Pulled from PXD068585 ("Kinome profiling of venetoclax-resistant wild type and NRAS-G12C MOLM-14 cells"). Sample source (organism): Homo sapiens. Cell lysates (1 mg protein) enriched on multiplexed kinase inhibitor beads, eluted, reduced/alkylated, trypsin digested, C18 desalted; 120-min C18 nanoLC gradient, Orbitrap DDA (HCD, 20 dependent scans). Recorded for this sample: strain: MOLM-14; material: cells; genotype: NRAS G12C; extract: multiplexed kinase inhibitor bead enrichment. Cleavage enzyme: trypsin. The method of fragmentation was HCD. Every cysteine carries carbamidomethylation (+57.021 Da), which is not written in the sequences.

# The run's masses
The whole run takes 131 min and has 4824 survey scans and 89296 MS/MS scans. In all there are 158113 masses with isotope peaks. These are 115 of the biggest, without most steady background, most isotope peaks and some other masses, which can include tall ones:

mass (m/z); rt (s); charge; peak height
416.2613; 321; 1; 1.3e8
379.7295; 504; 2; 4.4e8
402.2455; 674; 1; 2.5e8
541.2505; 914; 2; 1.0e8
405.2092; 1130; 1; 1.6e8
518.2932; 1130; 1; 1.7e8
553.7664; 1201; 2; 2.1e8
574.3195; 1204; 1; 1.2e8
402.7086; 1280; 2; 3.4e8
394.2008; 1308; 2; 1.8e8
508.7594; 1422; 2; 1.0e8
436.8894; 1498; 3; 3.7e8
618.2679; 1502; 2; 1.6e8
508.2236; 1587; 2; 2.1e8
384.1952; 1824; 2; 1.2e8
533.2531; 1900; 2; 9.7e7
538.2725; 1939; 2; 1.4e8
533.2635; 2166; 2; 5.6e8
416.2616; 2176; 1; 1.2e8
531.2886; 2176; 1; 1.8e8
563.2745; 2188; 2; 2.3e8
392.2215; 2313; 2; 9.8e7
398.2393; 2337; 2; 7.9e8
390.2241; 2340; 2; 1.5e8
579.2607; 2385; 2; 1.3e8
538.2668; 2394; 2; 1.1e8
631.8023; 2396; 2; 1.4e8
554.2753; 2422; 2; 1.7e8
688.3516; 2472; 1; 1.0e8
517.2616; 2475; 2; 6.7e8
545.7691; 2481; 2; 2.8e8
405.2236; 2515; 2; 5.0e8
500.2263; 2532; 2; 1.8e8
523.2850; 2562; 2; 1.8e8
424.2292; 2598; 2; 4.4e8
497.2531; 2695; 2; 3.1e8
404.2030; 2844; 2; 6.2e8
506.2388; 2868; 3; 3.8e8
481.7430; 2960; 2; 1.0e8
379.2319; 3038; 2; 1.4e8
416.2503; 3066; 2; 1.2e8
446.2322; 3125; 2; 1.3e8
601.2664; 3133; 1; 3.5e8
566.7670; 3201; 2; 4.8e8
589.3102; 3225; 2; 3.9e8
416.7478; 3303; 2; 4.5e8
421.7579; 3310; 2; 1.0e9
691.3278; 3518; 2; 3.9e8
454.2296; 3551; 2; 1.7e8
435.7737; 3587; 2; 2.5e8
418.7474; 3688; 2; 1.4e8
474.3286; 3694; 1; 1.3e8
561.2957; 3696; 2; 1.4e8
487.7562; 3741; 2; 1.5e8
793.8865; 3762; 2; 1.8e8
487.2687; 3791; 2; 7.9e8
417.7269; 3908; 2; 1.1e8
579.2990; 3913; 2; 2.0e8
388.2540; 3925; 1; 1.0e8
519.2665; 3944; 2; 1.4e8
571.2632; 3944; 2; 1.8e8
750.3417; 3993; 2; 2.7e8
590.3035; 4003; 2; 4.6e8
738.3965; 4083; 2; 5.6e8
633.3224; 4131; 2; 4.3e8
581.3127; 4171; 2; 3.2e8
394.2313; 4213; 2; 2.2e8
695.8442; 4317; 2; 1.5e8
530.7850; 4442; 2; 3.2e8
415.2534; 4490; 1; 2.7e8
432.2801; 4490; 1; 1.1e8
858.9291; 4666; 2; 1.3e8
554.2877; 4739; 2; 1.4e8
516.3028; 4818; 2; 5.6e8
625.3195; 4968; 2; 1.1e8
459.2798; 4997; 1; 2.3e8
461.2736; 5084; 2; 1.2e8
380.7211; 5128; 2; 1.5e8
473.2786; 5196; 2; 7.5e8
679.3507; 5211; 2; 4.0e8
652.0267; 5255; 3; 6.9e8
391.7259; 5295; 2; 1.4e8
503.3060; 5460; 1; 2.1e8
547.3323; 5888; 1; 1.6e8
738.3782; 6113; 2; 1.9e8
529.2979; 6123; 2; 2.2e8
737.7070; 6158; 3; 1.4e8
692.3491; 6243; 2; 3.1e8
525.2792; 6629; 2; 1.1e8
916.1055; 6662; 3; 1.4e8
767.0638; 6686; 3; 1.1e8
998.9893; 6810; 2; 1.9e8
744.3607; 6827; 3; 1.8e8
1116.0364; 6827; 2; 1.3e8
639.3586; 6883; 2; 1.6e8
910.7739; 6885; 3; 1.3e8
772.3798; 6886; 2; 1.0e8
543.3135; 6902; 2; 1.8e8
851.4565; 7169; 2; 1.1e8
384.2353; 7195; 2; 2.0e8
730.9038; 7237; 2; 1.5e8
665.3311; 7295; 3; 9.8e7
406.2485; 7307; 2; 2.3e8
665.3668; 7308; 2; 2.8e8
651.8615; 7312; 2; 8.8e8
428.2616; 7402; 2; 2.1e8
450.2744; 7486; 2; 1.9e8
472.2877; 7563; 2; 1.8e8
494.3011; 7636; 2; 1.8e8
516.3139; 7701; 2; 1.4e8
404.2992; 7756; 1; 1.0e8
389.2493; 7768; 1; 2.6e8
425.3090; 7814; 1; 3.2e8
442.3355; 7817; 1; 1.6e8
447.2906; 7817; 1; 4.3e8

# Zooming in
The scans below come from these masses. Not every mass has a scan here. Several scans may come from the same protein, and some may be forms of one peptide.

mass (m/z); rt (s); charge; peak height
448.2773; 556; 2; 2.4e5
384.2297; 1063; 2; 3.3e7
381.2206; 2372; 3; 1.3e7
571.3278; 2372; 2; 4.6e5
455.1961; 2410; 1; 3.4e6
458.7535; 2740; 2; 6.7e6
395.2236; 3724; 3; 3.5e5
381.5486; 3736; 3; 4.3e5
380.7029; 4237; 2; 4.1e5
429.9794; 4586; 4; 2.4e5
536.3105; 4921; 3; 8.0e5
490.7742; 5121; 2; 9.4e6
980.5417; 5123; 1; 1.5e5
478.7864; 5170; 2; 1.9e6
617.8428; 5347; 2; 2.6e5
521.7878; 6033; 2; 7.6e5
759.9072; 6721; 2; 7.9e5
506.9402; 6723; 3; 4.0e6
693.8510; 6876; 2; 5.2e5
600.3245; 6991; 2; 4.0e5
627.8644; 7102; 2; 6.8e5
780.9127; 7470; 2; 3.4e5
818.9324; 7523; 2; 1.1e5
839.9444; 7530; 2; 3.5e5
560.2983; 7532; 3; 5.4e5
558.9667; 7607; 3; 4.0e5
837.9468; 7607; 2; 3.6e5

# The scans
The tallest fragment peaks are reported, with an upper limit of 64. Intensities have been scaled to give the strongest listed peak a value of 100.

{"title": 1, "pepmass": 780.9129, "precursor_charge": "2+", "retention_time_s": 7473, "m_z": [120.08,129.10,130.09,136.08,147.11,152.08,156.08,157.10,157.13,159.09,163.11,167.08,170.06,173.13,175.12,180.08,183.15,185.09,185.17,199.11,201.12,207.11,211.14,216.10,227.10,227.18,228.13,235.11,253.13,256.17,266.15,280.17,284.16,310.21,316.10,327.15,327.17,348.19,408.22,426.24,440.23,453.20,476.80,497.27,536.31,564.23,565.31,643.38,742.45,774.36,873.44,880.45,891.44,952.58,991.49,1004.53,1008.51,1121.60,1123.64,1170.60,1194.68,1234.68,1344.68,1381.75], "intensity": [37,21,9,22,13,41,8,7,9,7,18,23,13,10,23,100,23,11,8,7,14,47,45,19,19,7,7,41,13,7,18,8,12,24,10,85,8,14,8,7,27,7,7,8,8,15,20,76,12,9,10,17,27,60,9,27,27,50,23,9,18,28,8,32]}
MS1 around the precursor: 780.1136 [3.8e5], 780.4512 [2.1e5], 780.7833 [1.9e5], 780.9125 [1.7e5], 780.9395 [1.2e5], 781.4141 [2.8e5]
Peak identities: 120.08 [imm(F)], 136.08 [imm(Y)], 152.08 [a1], 175.12 [y1], 180.08 [b1], 327.15 [b2], 440.23 [b3], 565.31 [y4], 880.45 [y7], 991.49 [y8-NH3], 1008.51 [y8], 1121.60 [y9], 1234.68 [y10], 1381.75 [y11]
Interpretation: (ac)-HFIIQSLDNLYR
Assignment confidence: strong, 85%
Close rivals: another sequence or form [very weak, 15%]
Protein: Tyrosine-protein kinase Fes/Fps (FES, P07332)

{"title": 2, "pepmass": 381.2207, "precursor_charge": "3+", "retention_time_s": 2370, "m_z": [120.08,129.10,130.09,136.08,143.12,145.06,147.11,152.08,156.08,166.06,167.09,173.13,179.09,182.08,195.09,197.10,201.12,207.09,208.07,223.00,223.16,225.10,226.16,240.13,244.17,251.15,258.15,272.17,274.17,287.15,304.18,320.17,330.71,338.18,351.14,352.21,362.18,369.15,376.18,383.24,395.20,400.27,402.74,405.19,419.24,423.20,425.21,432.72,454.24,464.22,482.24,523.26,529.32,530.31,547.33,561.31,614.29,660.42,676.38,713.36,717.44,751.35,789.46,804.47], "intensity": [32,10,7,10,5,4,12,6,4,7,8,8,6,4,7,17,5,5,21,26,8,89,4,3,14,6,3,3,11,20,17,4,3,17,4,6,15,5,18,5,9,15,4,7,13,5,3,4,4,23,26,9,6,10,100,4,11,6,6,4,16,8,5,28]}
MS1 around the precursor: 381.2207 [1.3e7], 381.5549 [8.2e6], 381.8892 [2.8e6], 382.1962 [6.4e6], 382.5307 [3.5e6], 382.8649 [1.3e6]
Peak identities: 120.08 [imm(F)], 129.10 [y1-H2O], 130.09 [y1-NH3], 145.06 [internal-SG], 147.11 [y1], 173.13 [internal-IS-CO], 197.10 [a2], 201.12 [internal-IS], 207.09 [b2-H2O], 223.16 [internal-HI-CO], 225.10 [b2], 226.16 [y2-H2O], 240.13 [internal-ISG-H2O], 244.17 [y2], 251.15 [internal-HI], 258.15 [internal-ISG], 274.17 [y4++], 304.18 [internal-FR], 320.17 [b3-H2O], 330.71 [y5++], 338.18 [b3], 352.21 [y9+++], 383.24 [y3-NH3], 395.20 [internal-HISG], 400.27 [y3], 402.74 [y7++], 425.21 [b4], 454.24 [a5], 464.22 [b5-H2O], 482.24 [b5], 529.32 [y4-H2O], 530.31 [y4-NH3], 547.33 [y4], 660.42 [y5], 717.44 [y6], 804.47 [y7]
Interpretation: SHISGIFRPK
Assignment confidence: very strong, 99%
Protein: Tyrosine-protein kinase Fes/Fps (FES, P07332)

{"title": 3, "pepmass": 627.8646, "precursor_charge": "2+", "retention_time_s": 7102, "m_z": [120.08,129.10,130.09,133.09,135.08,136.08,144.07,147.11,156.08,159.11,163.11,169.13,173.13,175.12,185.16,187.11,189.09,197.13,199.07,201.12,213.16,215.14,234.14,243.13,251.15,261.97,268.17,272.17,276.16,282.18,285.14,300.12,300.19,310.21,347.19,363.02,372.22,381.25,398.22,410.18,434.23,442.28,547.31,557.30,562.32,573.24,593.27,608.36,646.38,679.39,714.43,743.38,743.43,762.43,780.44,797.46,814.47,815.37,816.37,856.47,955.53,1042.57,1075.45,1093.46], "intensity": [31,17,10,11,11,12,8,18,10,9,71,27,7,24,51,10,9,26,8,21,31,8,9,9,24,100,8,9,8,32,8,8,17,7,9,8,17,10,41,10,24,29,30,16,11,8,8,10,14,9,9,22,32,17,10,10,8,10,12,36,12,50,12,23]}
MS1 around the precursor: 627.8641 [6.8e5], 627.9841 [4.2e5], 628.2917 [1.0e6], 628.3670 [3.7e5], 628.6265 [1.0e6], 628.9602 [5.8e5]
Peak identities: 175.12 [y1], 185.16 [a2], 213.16 [b2], 268.17 [internal-GLP], 272.17 [y2], 282.18 [b3-H2O], 300.19 [b3], 381.25 [b4-H2O], 442.28 [y4], 557.30 [y5], 743.38 [y6], 856.47 [y7], 955.53 [y8], 1042.57 [y9]
Interpretation: VLSVLWDGLPR
Assignment confidence: very strong, 99%
Protein: Tyrosine-protein kinase Fes/Fps (FES, P07332)

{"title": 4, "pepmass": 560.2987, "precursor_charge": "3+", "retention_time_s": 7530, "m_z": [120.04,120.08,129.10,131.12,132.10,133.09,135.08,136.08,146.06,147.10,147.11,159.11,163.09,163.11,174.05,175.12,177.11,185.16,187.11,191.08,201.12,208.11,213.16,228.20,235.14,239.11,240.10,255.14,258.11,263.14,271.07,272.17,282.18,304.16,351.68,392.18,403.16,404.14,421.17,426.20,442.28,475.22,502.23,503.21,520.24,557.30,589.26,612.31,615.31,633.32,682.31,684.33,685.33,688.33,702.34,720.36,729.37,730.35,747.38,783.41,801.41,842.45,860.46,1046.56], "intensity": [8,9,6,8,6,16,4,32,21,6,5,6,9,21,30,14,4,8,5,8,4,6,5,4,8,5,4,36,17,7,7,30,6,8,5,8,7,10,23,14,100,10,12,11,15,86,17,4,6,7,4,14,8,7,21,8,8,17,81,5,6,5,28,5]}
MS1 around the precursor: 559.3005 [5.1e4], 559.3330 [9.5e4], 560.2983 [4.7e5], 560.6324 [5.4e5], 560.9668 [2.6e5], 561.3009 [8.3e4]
Compared with scan 3, this peptide measures about 424.16 Da heavier. Recurring here: that scan's y1, y2, y4 and y5.
Peak identities: 136.08 [imm(Y)], 159.11 [internal-SV-CO], 175.12 [y1], 185.16 [internal-VL-CO], 187.11 [internal-SV], 201.12 [internal-LS], 213.16 [internal-VL], 235.14 [internal-YV-CO], 240.10 [b2-H2O], 255.14 [y2-NH3], 258.11 [b2], 263.14 [internal-YV], 272.17 [y2], 304.16 [internal-LW(kyn)], 392.18 [internal-EYV], 403.16 [b3-H2O], 404.14 [b3-NH3], 421.17 [b3], 442.28 [y4], 502.23 [b4-H2O], 503.21 [b4-NH3], 520.24 [b4], 557.30 [y5], 615.31 [b5-H2O], 633.32 [b5], 702.34 [b6-H2O], 720.36 [b6], 729.37 [y6-H2O], 730.35 [y6-NH3], 747.38 [y6], 801.41 [b7-H2O], 842.45 [y7-H2O], 860.46 [y7], 1046.56 [y9]
Interpretation: QEYVLSVLW(kyn)DGLPR
Assignment confidence: strong, 90%
Protein: Tyrosine-protein kinase Fes/Fps (FES, P07332)

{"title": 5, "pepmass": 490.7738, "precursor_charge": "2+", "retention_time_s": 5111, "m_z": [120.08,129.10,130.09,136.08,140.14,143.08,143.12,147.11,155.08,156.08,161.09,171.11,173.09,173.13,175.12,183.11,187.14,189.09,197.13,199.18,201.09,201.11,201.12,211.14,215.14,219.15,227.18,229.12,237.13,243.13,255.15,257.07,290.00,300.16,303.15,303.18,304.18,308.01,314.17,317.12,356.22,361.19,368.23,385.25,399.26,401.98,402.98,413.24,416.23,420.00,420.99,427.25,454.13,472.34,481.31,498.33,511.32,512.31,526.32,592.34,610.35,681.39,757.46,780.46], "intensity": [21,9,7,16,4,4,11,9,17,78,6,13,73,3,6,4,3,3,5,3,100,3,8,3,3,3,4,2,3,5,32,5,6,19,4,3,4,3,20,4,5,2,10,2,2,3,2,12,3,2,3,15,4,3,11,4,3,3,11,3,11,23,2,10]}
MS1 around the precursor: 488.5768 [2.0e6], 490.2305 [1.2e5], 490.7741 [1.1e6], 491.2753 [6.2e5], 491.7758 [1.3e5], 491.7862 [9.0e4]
Peak identities: 143.12 [internal-VA-CO], 156.08 [y1], 171.11 [internal-VA], 173.09 [a2], 199.18 [internal-LL-CO], 201.09 [b2], 201.12 [internal-EV-CO], 215.14 [internal-EL-CO], 227.18 [internal-LL], 229.12 [internal-EV], 237.13 [y2-H2O], 243.13 [internal-EL], 255.15 [y2], 300.16 [b3], 314.17 [internal-AEL], 356.22 [internal-ELL], 368.23 [y3], 413.24 [internal-VAEL], 427.25 [internal-AELL], 481.31 [y4], 592.34 [y5-H2O], 610.35 [y5], 681.39 [y6], 780.46 [y7]
Interpretation: AEVAELLVH
Assignment confidence: very strong, 99%
Protein: Tyrosine-protein kinase Fes/Fps (FES, P07332)

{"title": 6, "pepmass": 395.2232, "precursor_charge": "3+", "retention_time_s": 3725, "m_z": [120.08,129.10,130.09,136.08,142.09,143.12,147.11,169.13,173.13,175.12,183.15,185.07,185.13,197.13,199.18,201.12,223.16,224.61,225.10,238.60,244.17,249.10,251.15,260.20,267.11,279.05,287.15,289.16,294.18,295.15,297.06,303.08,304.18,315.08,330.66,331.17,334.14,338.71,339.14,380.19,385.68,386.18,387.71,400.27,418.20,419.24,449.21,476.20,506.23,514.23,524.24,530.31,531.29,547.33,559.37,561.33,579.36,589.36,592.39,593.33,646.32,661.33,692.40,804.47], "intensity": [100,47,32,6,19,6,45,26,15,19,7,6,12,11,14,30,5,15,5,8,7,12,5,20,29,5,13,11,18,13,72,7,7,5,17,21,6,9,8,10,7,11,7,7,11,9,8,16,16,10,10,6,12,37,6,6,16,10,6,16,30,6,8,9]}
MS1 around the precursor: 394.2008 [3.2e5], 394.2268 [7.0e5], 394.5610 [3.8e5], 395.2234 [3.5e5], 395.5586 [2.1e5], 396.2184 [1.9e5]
Relative to scan 2, this peptide measures about 42.01 Da heavier. The peaks in common include scan 2's y1, y2, y3, y4 and y7. Shifted by that mass: that scan's b2 to 267.11, b3 to 380.19, b5 to 524.24.
Peak identities: 120.08 [imm(F)], 129.10 [y1-H2O], 130.09 [y1-NH3], 147.11 [y1], 244.17 [y2], 249.10 [b2-H2O], 267.11 [b2], 380.19 [b3], 400.27 [y3], 449.21 [b4-H2O], 506.23 [b5-H2O], 524.24 [b5], 530.31 [y4-NH3], 547.33 [y4], 804.47 [y7]
Interpretation: (ac)-SHISGIFRPK
Assignment confidence: strong, 90%
Protein: Tyrosine-protein kinase Fes/Fps (FES, P07332)

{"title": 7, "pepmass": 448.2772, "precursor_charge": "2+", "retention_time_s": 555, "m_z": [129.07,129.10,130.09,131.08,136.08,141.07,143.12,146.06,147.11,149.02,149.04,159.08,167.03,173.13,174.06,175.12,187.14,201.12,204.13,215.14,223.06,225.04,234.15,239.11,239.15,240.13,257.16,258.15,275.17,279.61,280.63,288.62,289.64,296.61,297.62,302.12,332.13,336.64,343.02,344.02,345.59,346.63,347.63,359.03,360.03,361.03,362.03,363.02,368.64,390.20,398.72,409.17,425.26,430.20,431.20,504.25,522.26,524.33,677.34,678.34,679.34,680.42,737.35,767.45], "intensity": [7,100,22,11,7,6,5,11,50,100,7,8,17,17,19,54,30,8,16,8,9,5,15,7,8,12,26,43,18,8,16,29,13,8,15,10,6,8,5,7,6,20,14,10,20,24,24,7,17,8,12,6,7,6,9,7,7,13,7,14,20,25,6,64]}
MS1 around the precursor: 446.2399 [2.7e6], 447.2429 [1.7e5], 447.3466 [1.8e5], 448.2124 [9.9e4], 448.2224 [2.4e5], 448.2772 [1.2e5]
Peak identities: 175.12 [y1], 425.26 [y3], 524.33 [y4], 680.42 [y6], 767.45 [y7]
Interpretation: KSGVVLHR
Assignment confidence: strong, 90%
Protein: Tyrosine-protein kinase Fes/Fps (FES, P07332)

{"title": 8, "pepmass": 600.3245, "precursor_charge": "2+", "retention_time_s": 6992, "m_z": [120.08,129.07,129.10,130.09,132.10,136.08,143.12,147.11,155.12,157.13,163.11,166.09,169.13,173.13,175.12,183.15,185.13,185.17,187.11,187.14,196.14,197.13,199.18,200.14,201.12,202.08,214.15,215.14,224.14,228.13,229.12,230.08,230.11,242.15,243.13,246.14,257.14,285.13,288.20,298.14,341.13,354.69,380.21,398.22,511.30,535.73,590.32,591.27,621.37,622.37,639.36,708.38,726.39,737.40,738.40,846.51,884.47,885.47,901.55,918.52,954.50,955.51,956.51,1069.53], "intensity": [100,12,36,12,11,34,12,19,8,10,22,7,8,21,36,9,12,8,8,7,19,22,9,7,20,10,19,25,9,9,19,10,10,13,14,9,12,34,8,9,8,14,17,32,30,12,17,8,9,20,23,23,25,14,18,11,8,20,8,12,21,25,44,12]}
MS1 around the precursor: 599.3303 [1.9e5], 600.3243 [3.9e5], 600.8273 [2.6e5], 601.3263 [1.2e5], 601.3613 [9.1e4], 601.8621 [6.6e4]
Peak identities: 120.08 [imm(F)], 132.10 [y1], 228.13 [y2-H2O], 229.12 [y2-NH3], 246.14 [y2], 257.14 [a2], 285.13 [b2], 354.69 [b6-H2O++], 380.21 [b3-H2O], 398.22 [b3], 511.30 [b4], 639.36 [b5], 708.38 [b6-H2O], 726.39 [b6], 954.50 [b8]
Interpretation: HFIIQSLDNL
Assignment confidence: very strong, 99%
Protein: Tyrosine-protein kinase Fes/Fps (FES, P07332)

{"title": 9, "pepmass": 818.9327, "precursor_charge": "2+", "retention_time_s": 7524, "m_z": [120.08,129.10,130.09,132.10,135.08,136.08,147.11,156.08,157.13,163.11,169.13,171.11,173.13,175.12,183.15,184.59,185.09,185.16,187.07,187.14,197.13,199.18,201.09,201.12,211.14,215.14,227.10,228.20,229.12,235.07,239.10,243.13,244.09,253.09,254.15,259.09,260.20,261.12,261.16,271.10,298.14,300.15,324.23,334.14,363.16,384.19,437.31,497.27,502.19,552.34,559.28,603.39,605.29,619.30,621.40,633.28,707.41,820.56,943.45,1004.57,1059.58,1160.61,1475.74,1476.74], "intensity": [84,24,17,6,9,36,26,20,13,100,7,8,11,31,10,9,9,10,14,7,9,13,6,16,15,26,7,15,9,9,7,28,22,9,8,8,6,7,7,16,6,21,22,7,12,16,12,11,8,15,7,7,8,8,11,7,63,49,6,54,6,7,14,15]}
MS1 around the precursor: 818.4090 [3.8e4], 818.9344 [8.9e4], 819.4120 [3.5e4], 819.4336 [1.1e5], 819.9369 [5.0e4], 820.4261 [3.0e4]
Peak identities: 120.08 [imm(F)], 156.08 [y1], 215.14 [a2], 243.13 [b2], 244.09 [internal-GEG], 253.09 [y2-H2O], 271.10 [y2], 300.15 [b3], 324.23 [internal-IPL], 334.14 [internal-EGF], 384.19 [y3], 437.31 [internal-IPLL], 497.27 [y4], 552.34 [internal-PLLID], 605.29 [a6], 621.40 [internal-PSIPLL], 633.28 [b6], 707.41 [y6], 1004.57 [y9]
Interpretation: LEGEGFPSIPLLIDH
Assignment confidence: very strong, 99%
Protein: Tyrosine-protein kinase Fes/Fps (FES, P07332)

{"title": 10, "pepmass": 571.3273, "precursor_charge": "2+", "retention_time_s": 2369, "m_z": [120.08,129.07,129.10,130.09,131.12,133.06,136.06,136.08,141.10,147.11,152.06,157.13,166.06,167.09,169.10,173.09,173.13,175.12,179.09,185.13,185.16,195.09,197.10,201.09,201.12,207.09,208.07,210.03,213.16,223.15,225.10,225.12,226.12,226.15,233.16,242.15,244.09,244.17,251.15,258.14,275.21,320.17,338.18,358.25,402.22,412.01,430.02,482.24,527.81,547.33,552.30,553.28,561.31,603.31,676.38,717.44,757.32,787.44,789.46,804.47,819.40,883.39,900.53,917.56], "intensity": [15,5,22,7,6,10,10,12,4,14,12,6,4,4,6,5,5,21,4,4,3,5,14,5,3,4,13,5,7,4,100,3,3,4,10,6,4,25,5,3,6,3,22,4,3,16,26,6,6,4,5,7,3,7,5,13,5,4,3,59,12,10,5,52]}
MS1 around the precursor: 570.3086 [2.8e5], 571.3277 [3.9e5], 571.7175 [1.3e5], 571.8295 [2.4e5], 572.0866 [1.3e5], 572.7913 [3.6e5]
Same neutral mass as scan 2, at another charge and at about the same time. Recurring here: scan 2's b2, b3, y1, y2, y4, y6 and y7.
Peak identities: 120.08 [imm(F)], 129.10 [y1-H2O], 130.09 [y1-NH3], 147.11 [y1], 173.13 [internal-IS-CO], 197.10 [a2], 201.12 [internal-IS], 207.09 [b2-H2O], 223.15 [internal-HI-CO], 225.10 [b2], 226.15 [y2-H2O], 244.17 [y2], 251.15 [internal-HI], 258.14 [internal-ISG], 320.17 [b3-H2O], 338.18 [b3], 527.81 [y9++], 547.33 [y4], 717.44 [y6], 787.44 [y7-NH3], 804.47 [y7], 900.53 [y8-NH3], 917.56 [y8]
Interpretation: SHISGIFRPK
Assignment confidence: very strong, 99%
Protein: Tyrosine-protein kinase Fes/Fps (FES, P07332)

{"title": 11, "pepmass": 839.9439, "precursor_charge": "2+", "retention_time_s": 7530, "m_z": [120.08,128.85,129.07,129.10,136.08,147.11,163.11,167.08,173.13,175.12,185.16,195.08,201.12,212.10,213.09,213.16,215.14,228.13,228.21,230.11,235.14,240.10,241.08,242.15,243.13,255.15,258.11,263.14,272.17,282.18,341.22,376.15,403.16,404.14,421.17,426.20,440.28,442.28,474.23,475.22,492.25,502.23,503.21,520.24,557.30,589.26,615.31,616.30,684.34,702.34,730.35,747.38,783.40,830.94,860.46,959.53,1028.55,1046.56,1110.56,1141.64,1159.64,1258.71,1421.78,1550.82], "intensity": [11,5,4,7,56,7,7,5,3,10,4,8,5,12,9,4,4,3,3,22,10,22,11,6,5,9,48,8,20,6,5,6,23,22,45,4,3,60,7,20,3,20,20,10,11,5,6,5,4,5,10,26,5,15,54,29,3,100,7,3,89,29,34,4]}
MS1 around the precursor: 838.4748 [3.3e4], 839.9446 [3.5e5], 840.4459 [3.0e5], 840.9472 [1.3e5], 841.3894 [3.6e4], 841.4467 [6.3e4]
The same neutral mass as scan 4, at another charge and at about the same time. Shared peaks include that scan's b4, y1, y2, y4, y5, y6, y7 and y9.
Peak identities: 136.08 [imm(Y)], 173.13 [internal-LS-CO], 175.12 [y1], 185.16 [internal-VL-CO], 201.12 [internal-LS], 213.16 [internal-VL], 230.11 [a2], 235.14 [internal-YV-CO], 240.10 [b2-H2O], 241.08 [b2-NH3], 255.15 [y2-NH3], 258.11 [b2], 263.14 [internal-YV], 272.17 [y2], 403.16 [b3-H2O], 404.14 [b3-NH3], 421.17 [b3], 442.28 [y4], 492.25 [a4], 502.23 [b4-H2O], 503.21 [b4-NH3], 520.24 [b4], 557.30 [y5], 615.31 [b5-H2O], 616.30 [b5-NH3], 702.34 [b6-H2O], 730.35 [y6-NH3], 747.38 [y6], 830.94 [precursor-H2O++], 860.46 [y7], 959.53 [y8], 1028.55 [y9-H2O], 1046.56 [y9], 1141.64 [y10-H2O], 1159.64 [y10], 1258.71 [y11], 1421.78 [y12], 1550.82 [y13]
Interpretation: QEYVLSVLW(kyn)DGLPR
Assignment confidence: strong, 90%
Protein: Tyrosine-protein kinase Fes/Fps (FES, P07332)

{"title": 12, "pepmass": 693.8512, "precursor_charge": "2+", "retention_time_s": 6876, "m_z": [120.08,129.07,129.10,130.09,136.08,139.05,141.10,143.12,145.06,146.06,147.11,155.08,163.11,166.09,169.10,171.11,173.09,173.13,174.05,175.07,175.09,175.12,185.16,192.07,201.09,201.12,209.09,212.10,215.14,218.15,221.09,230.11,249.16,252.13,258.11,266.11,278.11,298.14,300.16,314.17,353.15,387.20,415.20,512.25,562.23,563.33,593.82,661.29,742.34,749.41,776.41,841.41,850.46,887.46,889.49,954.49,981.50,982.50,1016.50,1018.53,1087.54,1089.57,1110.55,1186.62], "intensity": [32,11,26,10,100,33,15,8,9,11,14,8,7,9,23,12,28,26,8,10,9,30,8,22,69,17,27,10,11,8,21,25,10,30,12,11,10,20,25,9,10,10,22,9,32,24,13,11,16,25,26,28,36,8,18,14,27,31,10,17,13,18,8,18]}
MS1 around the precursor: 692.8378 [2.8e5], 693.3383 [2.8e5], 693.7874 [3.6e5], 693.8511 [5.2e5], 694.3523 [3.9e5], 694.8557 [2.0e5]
Compared with scan 5, the neutral mass is about 406.15 Da heavier. Recurring here: that scan's b2 and b3. Moved by the same mass: that scan's y1 to 562.23 (y5 here), y2 to 661.29 (y6 here), y4 to 887.46 (y8 here), y5 to 1016.50 (y9 here), y6 to 1087.54 (y10 here).
Peak identities: 120.08 [imm(F)], 166.09 [y1], 173.09 [a2], 201.09 [b2], 300.16 [b3], 314.17 [internal-AEL], 562.23 [y5], 661.29 [y6], 887.46 [y8], 1016.50 [y9], 1087.54 [y10]
Interpretation: AEVAELLVHSGDF
Assignment confidence: very strong, 99%
Protein: Tyrosine-protein kinase Fes/Fps (FES, P07332)

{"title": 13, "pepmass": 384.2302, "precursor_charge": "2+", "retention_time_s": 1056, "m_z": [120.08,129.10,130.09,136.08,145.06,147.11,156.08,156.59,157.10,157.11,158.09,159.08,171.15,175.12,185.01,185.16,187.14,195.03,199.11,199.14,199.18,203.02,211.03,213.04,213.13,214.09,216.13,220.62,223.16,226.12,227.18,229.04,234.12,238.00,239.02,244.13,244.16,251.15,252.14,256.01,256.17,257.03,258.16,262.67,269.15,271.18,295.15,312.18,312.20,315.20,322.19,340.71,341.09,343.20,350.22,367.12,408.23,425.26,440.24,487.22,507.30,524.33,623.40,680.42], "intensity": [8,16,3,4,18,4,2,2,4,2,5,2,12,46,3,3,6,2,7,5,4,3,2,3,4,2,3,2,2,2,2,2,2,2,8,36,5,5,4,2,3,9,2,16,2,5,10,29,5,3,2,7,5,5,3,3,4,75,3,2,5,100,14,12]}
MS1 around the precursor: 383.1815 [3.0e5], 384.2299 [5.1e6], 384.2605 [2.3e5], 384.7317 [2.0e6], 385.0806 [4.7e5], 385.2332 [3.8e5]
Compared with scan 7, the neutral mass is about 128.09 Da lighter. The peaks in common include that scan's y1, y3, y4 and y6.
Peak identities: 129.10 [internal-GV-CO], 145.06 [b2], 157.10 [internal-GV], 157.11 [y1-H2O], 158.09 [y1-NH3], 171.15 [internal-VV-CO], 175.12 [y1], 199.14 [internal-VV], 216.13 [a3], 223.16 [internal-LH-CO], 226.12 [b3-H2O], 244.13 [b3], 251.15 [internal-LH], 256.17 [internal-GVV], 262.67 [y4++], 295.15 [y2-NH3], 312.18 [y2], 312.20 [y5++], 315.20 [a4], 340.71 [y6++], 343.20 [b4], 350.22 [internal-VLH], 408.23 [y3-NH3], 425.26 [y3], 507.30 [y4-NH3], 524.33 [y4], 623.40 [y5], 680.42 [y6]
Interpretation: SGVVLHR
Assignment confidence: very strong, 99%
Protein: Tyrosine-protein kinase Fes/Fps (FES, P07332)

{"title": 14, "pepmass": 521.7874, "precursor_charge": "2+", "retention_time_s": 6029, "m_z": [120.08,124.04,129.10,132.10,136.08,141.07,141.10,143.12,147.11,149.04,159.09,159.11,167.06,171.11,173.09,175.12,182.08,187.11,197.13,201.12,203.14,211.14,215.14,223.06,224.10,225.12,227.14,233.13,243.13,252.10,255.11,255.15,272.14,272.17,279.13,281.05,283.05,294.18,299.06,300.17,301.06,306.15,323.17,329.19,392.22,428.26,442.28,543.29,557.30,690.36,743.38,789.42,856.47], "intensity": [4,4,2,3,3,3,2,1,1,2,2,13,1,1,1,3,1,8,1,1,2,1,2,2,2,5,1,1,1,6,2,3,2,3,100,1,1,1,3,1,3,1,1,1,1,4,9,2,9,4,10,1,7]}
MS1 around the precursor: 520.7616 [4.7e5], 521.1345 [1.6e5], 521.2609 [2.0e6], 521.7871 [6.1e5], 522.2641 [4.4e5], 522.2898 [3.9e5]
Relative to scan 3, this peptide measures about 212.15 Da lighter. Shared peaks include scan 3's y1, y2, y4, y5, y6 and y7.
Peak identities: 159.09 [imm(W)], 159.11 [a2], 175.12 [y1], 187.11 [b2], 255.15 [y2-NH3], 272.17 [y2], 442.28 [y4], 557.30 [y5], 743.38 [y6], 856.47 [y7]
Interpretation: SVLWDGLPR
Assignment confidence: very strong, 99%
Protein: Tyrosine-protein kinase Fes/Fps (FES, P07332)

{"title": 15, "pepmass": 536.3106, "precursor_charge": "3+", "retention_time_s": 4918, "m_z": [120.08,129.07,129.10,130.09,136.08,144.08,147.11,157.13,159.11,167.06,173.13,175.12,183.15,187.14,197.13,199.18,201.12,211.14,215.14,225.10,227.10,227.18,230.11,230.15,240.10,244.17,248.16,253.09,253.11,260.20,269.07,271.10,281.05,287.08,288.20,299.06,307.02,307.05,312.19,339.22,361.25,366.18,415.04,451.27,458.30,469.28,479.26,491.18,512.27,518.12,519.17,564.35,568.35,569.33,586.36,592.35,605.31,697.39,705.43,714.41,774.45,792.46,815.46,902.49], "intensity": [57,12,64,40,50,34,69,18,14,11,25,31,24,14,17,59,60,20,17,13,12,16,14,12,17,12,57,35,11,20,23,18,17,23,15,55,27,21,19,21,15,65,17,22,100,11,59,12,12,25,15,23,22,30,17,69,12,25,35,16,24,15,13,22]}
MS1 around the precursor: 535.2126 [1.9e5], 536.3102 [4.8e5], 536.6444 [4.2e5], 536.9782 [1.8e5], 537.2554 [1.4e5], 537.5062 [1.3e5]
Peak identities: 129.10 [y1-H2O], 130.09 [y1-NH3], 147.11 [y1], 173.13 [internal-LS-CO], 183.15 [internal-PL-CO], 187.14 [internal-LT-CO], 197.13 [internal-LT-H2O], 199.18 [a2], 201.12 [internal-LS], 211.14 [internal-PL], 215.14 [internal-LT], 225.10 [internal-DH-CO], 227.18 [b2], 230.11 [internal-TQ], 230.15 [y2-H2O], 248.16 [y2], 253.09 [internal-DH], 312.19 [internal-PLT], 361.25 [y3], 366.18 [internal-IDH], 451.27 [a4], 458.30 [y4], 479.26 [b4], 564.35 [a5], 568.35 [y5-H2O], 569.33 [y5-NH3], 586.36 [y5], 592.35 [b5], 697.39 [y6-NH3], 705.43 [b6], 714.41 [y6], 774.45 [b7-H2O], 792.46 [b7], 815.46 [y7], 902.49 [y8]
Interpretation: LIDHLLSTQQPLTK
Assignment confidence: very strong, 99%
Protein: Tyrosine-protein kinase Fes/Fps (FES, P07332)

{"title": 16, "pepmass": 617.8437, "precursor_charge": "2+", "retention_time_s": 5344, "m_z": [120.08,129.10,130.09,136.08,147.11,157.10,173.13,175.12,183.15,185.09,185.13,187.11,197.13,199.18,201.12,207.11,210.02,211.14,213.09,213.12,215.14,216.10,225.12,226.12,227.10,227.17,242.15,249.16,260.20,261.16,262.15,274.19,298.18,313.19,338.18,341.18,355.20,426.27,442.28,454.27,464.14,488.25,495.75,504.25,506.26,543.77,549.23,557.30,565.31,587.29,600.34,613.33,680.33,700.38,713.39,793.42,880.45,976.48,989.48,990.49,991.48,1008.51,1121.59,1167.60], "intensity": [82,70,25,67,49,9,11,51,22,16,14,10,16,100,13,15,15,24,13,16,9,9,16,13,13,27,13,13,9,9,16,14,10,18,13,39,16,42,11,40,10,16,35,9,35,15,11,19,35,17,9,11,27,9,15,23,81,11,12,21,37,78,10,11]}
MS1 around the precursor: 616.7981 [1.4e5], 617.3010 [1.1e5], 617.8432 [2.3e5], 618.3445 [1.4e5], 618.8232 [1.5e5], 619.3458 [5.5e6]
Relative to scan 1, this peptide measures about 326.14 Da lighter. Recurring here: that scan's y1, y4, y7, y8 and y9.
Peak identities: 136.08 [imm(Y)], 175.12 [y1], 199.18 [a2], 227.17 [b2], 338.18 [y2], 495.75 [y8-H2O++], 565.31 [y4], 680.33 [y5], 793.42 [y6], 880.45 [y7], 990.49 [y8-H2O], 991.48 [y8-NH3], 1008.51 [y8], 1121.59 [y9]
Interpretation: IIQSLDNLYR
Assignment confidence: very strong, 99%
Protein: Tyrosine-protein kinase Fes/Fps (FES, P07332)

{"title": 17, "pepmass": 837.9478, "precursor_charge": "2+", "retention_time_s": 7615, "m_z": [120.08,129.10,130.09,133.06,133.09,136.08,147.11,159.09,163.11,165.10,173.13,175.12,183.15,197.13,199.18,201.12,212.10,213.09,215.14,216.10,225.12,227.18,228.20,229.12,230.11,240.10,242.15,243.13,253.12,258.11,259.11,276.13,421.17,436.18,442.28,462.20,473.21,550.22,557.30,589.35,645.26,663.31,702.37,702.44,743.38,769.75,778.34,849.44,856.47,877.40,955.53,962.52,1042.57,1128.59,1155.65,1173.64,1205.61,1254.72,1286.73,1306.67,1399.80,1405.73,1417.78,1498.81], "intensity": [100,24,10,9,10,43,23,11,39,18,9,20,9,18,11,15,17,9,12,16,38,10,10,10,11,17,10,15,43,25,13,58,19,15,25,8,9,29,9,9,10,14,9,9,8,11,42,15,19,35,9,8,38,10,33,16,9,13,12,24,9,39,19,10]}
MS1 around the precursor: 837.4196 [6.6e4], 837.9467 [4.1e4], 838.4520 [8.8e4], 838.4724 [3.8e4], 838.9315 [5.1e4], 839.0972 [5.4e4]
Relative to scan 11, this peptide measures about 3.99 Da lighter. The peaks in common include scan 11's b2, b3, y1, y4 and y5. Moved by the same mass: that scan's y6 to 743.38, y7 to 856.47, y8 to 955.53, y9 to 1042.57, y10 to 1155.65.
Peak identities: 136.08 [imm(Y)], 159.09 [imm(W)], 175.12 [y1], 230.11 [a2], 240.10 [b2-H2O], 258.11 [b2], 421.17 [b3], 442.28 [y4], 557.30 [y5], 743.38 [y6], 856.47 [y7], 955.53 [y8], 1042.57 [y9], 1155.65 [y10], 1254.72 [y11], 1417.78 [y12]
Interpretation: QEYVLSVLWDGLPR
Assignment confidence: very strong, 99%
Protein: Tyrosine-protein kinase Fes/Fps (FES, P07332)

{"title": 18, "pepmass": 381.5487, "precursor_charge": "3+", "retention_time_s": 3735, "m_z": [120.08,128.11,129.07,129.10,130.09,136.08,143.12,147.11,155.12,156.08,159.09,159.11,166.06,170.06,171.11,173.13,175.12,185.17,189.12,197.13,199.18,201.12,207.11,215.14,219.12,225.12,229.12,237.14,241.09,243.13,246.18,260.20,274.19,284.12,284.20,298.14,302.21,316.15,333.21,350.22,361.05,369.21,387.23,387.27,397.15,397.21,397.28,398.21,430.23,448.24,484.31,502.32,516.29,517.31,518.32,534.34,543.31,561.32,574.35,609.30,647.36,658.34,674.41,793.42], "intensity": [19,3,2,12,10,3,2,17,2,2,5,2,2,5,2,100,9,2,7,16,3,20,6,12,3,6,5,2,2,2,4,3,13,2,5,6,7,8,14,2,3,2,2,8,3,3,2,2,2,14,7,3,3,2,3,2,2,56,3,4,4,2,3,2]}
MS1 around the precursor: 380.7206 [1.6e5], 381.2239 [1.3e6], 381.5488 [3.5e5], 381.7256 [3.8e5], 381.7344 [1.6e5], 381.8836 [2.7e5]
Peak identities: 120.08 [imm(F)], 175.12 [y1], 185.17 [a2], 274.19 [y2], 350.22 [b3], 387.27 [y3], 517.31 [y4-NH3], 534.34 [y4], 609.30 [b6], 793.42 [y7]
Interpretation: LVHSGDFLVR
Assignment confidence: moderate, 80%
Close rivals: another sequence or form [very weak, 20%]
Protein: Tyrosine-protein kinase Fes/Fps (FES, P07332), if the peptide is right

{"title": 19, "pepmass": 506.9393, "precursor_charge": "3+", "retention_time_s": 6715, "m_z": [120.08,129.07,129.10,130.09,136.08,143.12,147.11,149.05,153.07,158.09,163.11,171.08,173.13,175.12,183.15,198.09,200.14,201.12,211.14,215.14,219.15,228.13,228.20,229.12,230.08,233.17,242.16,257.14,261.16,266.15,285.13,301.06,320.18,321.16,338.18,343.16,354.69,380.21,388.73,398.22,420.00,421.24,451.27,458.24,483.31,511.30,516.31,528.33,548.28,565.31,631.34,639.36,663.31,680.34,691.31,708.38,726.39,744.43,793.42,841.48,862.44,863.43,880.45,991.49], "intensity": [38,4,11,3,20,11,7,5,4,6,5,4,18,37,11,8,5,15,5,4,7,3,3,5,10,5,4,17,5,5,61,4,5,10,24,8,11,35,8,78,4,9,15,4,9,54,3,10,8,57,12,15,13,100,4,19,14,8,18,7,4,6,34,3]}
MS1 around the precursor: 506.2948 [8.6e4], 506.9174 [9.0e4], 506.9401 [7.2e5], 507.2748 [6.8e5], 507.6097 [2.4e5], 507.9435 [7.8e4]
Compared with scan 1, this peptide measures about 42.02 Da lighter. Recurring here: that scan's y1, y4 and y7. Shifted by that mass: that scan's b2 to 285.13, b3 to 398.22.
Peak identities: 120.08 [imm(F)], 136.08 [imm(Y)], 158.09 [y1-NH3], 173.13 [internal-SL-CO], 175.12 [y1], 200.14 [internal-NL-CO], 201.12 [internal-SL], 228.13 [internal-NL], 229.12 [internal-LD], 230.08 [internal-DN], 233.17 [internal-FI-CO], 257.14 [a2], 261.16 [internal-FI], 285.13 [b2], 320.18 [b5++], 321.16 [y2-NH3], 338.18 [y2], 343.16 [internal-LDN], 354.69 [b6-H2O++], 380.21 [b3-H2O], 398.22 [b3], 451.27 [y3], 483.31 [a4], 511.30 [b4], 548.28 [y4-NH3], 565.31 [y4], 639.36 [b5], 663.31 [y5-NH3], 680.34 [y5], 708.38 [b6-H2O], 726.39 [b6], 793.42 [y6], 862.44 [y7-H2O], 863.43 [y7-NH3], 880.45 [y7], 991.49 [y8-NH3]
Interpretation: HFIIQSLDNLYR
Assignment confidence: very strong, 99%
Protein: Tyrosine-protein kinase Fes/Fps (FES, P07332)

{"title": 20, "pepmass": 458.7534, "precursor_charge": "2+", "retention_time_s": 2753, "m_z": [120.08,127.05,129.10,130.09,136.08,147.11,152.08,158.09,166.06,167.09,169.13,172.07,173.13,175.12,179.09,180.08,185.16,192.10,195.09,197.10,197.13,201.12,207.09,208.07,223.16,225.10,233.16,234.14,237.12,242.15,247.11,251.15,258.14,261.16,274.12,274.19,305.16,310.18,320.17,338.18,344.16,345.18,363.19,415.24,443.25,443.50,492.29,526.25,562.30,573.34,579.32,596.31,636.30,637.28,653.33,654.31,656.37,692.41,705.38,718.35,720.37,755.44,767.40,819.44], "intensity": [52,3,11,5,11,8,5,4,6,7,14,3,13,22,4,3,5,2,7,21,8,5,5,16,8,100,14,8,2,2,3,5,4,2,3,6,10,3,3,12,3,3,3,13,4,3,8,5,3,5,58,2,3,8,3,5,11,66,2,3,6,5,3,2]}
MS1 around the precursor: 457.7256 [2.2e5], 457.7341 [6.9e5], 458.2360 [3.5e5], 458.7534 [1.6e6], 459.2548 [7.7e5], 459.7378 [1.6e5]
Relative to scan 10, the neutral mass is about 225.15 Da lighter. Recurring here: scan 10's b2 and b3. Moved by the same mass, divided by the ion's charge: scan 10's y6 to 492.29 (y4 here), y7 to 579.32 (y5 here), y8 to 692.41 (y6 here), y9++ to 415.24 (y7++ here).
Peak identities: 120.08 [imm(F)], 158.09 [y1-NH3], 173.13 [internal-IS-CO], 175.12 [y1], 197.10 [a2], 201.12 [internal-IS], 207.09 [b2-H2O], 223.16 [internal-HI-CO], 225.10 [b2], 233.16 [internal-IF-CO], 251.15 [internal-HI], 258.14 [internal-ISG], 261.16 [internal-IF], 305.16 [y2-NH3], 320.17 [b3-H2O], 338.18 [b3], 415.24 [y7++], 492.29 [y4], 562.30 [y5-NH3], 579.32 [y5], 692.41 [y6]
Interpretation: SHISGIFR
Assignment confidence: very strong, 99%
Protein: Tyrosine-protein kinase Fes/Fps (FES, P07332)

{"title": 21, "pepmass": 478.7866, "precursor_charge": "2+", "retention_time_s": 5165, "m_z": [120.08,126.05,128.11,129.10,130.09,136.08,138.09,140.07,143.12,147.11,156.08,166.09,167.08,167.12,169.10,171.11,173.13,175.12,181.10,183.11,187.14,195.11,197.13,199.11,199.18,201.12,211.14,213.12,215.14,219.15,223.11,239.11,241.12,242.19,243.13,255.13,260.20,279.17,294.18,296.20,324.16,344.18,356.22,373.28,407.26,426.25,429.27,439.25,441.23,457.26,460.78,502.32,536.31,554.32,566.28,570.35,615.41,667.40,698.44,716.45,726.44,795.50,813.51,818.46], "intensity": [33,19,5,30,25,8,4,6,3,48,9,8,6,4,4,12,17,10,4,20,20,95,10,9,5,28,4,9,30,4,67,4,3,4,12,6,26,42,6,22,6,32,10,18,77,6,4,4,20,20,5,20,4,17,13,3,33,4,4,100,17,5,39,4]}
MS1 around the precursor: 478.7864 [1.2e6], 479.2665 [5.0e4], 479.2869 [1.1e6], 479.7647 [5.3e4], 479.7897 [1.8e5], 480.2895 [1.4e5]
Peak identities: 129.10 [y1-H2O], 130.09 [y1-NH3], 147.11 [y1], 171.11 [internal-PT-CO], 181.10 [internal-PT-H2O], 187.14 [internal-TL-CO], 197.13 [internal-TL-H2O], 199.11 [internal-PT], 213.12 [a2], 215.14 [internal-TL], 223.11 [b2-H2O], 241.12 [b2], 242.19 [y2-H2O], 243.13 [internal-LE], 260.20 [y2], 324.16 [b3-H2O], 344.18 [internal-TLE], 356.22 [internal-LEI], 373.28 [y3], 407.26 [y7++], 441.23 [internal-PTLE], 457.26 [internal-TLEI], 502.32 [y4], 554.32 [internal-PTLEI], 566.28 [b5-H2O], 615.41 [y5], 667.40 [internal-PTLEIL], 698.44 [y6-H2O], 716.45 [y6], 795.50 [y7-H2O], 813.51 [y7]
Interpretation: (ac)-TPTLEILK
Assignment confidence: strong, 85%
Close rivals: another sequence or form [very weak, 15%]
Protein: Tyrosine-protein kinase Fes/Fps (FES, P07332)

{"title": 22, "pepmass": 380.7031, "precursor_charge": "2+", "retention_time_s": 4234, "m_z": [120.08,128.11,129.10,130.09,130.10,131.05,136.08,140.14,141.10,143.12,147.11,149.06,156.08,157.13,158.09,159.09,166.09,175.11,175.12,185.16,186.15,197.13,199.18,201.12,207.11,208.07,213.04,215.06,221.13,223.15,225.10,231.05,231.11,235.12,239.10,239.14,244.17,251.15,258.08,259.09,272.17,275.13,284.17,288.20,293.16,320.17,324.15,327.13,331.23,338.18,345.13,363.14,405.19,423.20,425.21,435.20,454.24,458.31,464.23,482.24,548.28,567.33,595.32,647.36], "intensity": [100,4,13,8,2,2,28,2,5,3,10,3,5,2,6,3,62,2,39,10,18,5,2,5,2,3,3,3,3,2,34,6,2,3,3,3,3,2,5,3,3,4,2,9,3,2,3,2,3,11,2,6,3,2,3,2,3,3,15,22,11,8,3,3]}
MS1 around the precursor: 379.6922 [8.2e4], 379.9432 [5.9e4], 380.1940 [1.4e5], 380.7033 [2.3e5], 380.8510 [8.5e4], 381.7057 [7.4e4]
Compared with scan 10, this peptide measures about 381.25 Da lighter. Recurring here: that scan's b2 and b3. Moved by the same mass: that scan's y4 to 166.09 (y1 here).
Peak identities: 120.08 [imm(F)], 166.09 [y1], 201.12 [internal-IS], 223.15 [internal-HI-CO], 225.10 [b2], 251.15 [internal-HI], 320.17 [b3-H2O], 338.18 [b3], 425.21 [b4], 454.24 [a5], 464.23 [b5-H2O], 482.24 [b5], 567.33 [a6], 595.32 [b6]
Interpretation: SHISGIF
Assignment confidence: strong, 90%
Protein: Tyrosine-protein kinase Fes/Fps (FES, P07332)

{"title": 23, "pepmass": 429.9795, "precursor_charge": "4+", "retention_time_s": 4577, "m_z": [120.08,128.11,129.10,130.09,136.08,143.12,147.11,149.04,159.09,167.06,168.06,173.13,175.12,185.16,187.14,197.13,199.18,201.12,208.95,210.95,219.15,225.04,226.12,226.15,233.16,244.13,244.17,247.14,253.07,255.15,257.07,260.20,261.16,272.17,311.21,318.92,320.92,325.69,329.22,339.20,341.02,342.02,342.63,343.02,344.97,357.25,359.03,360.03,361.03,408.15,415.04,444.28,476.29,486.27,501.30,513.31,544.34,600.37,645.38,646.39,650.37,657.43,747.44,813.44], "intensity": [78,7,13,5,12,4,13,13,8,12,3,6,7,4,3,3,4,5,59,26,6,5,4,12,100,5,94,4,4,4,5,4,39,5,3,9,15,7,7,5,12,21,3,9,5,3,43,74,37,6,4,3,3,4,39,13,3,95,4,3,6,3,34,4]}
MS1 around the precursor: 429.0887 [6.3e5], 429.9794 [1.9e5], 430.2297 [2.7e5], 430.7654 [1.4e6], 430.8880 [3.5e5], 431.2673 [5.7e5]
Peak identities: 136.08 [imm(Y)], 159.09 [imm(W)], 175.12 [y1], 255.15 [y2-NH3], 272.17 [y2], 325.69 [y6++], 513.31 [y5], 650.37 [y6], 813.44 [y7]
Interpretation: PLHEQLWYHGAIPR
Assignment confidence: weak, 45%
Close rivals: another sequence or form [weak, 55%]
Protein: Tyrosine-protein kinase Fes/Fps (FES, P07332), if the peptide is right

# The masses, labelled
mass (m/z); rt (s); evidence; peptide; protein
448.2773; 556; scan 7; KSGVVLHR; FES
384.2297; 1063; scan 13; SGVVLHR; FES
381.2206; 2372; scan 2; SHISGIFRPK; FES
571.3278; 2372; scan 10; SHISGIFRPK; FES
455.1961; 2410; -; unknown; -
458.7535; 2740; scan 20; SHISGIFR; FES
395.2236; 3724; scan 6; (ac)-SHISGIFRPK; FES
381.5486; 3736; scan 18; LVHSGDFLVR (uncertain); FES, if the peptide is right
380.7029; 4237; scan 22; SHISGIF; FES
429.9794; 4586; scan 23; PLHEQLWYHGAIPR (only a guess); FES, if the peptide is right
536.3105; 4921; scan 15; LIDHLLSTQQPLTK; FES
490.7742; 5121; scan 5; AEVAELLVH; FES
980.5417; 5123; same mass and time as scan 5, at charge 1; AEVAELLVH; FES
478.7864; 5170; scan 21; (ac)-TPTLEILK; FES
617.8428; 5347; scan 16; IIQSLDNLYR; FES
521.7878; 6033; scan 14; SVLWDGLPR; FES
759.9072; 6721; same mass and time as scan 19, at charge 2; HFIIQSLDNLYR; FES
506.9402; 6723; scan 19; HFIIQSLDNLYR; FES
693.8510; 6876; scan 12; AEVAELLVHSGDF; FES
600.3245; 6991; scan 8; HFIIQSLDNL; FES
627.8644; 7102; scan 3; VLSVLWDGLPR; FES
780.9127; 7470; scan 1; (ac)-HFIIQSLDNLYR; FES
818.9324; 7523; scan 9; LEGEGFPSIPLLIDH; FES
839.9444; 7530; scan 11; QEYVLSVLW(kyn)DGLPR; FES
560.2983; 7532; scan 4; QEYVLSVLW(kyn)DGLPR; FES
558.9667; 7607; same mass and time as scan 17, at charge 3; QEYVLSVLWDGLPR; FES
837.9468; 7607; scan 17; QEYVLSVLWDGLPR; FES

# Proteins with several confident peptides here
- Scans 1, 2, 3, 4, 5, 6, 7, 8, 9, 10, 11, 12, 13, 14, 15, 16, 17, 19, 20, 21 and 22: 16 peptides of Tyrosine-protein kinase Fes/Fps (FES, P07332). These scans cover residues 421-438, 468-480 and 489-547 of its 822 residues. Scans 18 and 23 may belong here too.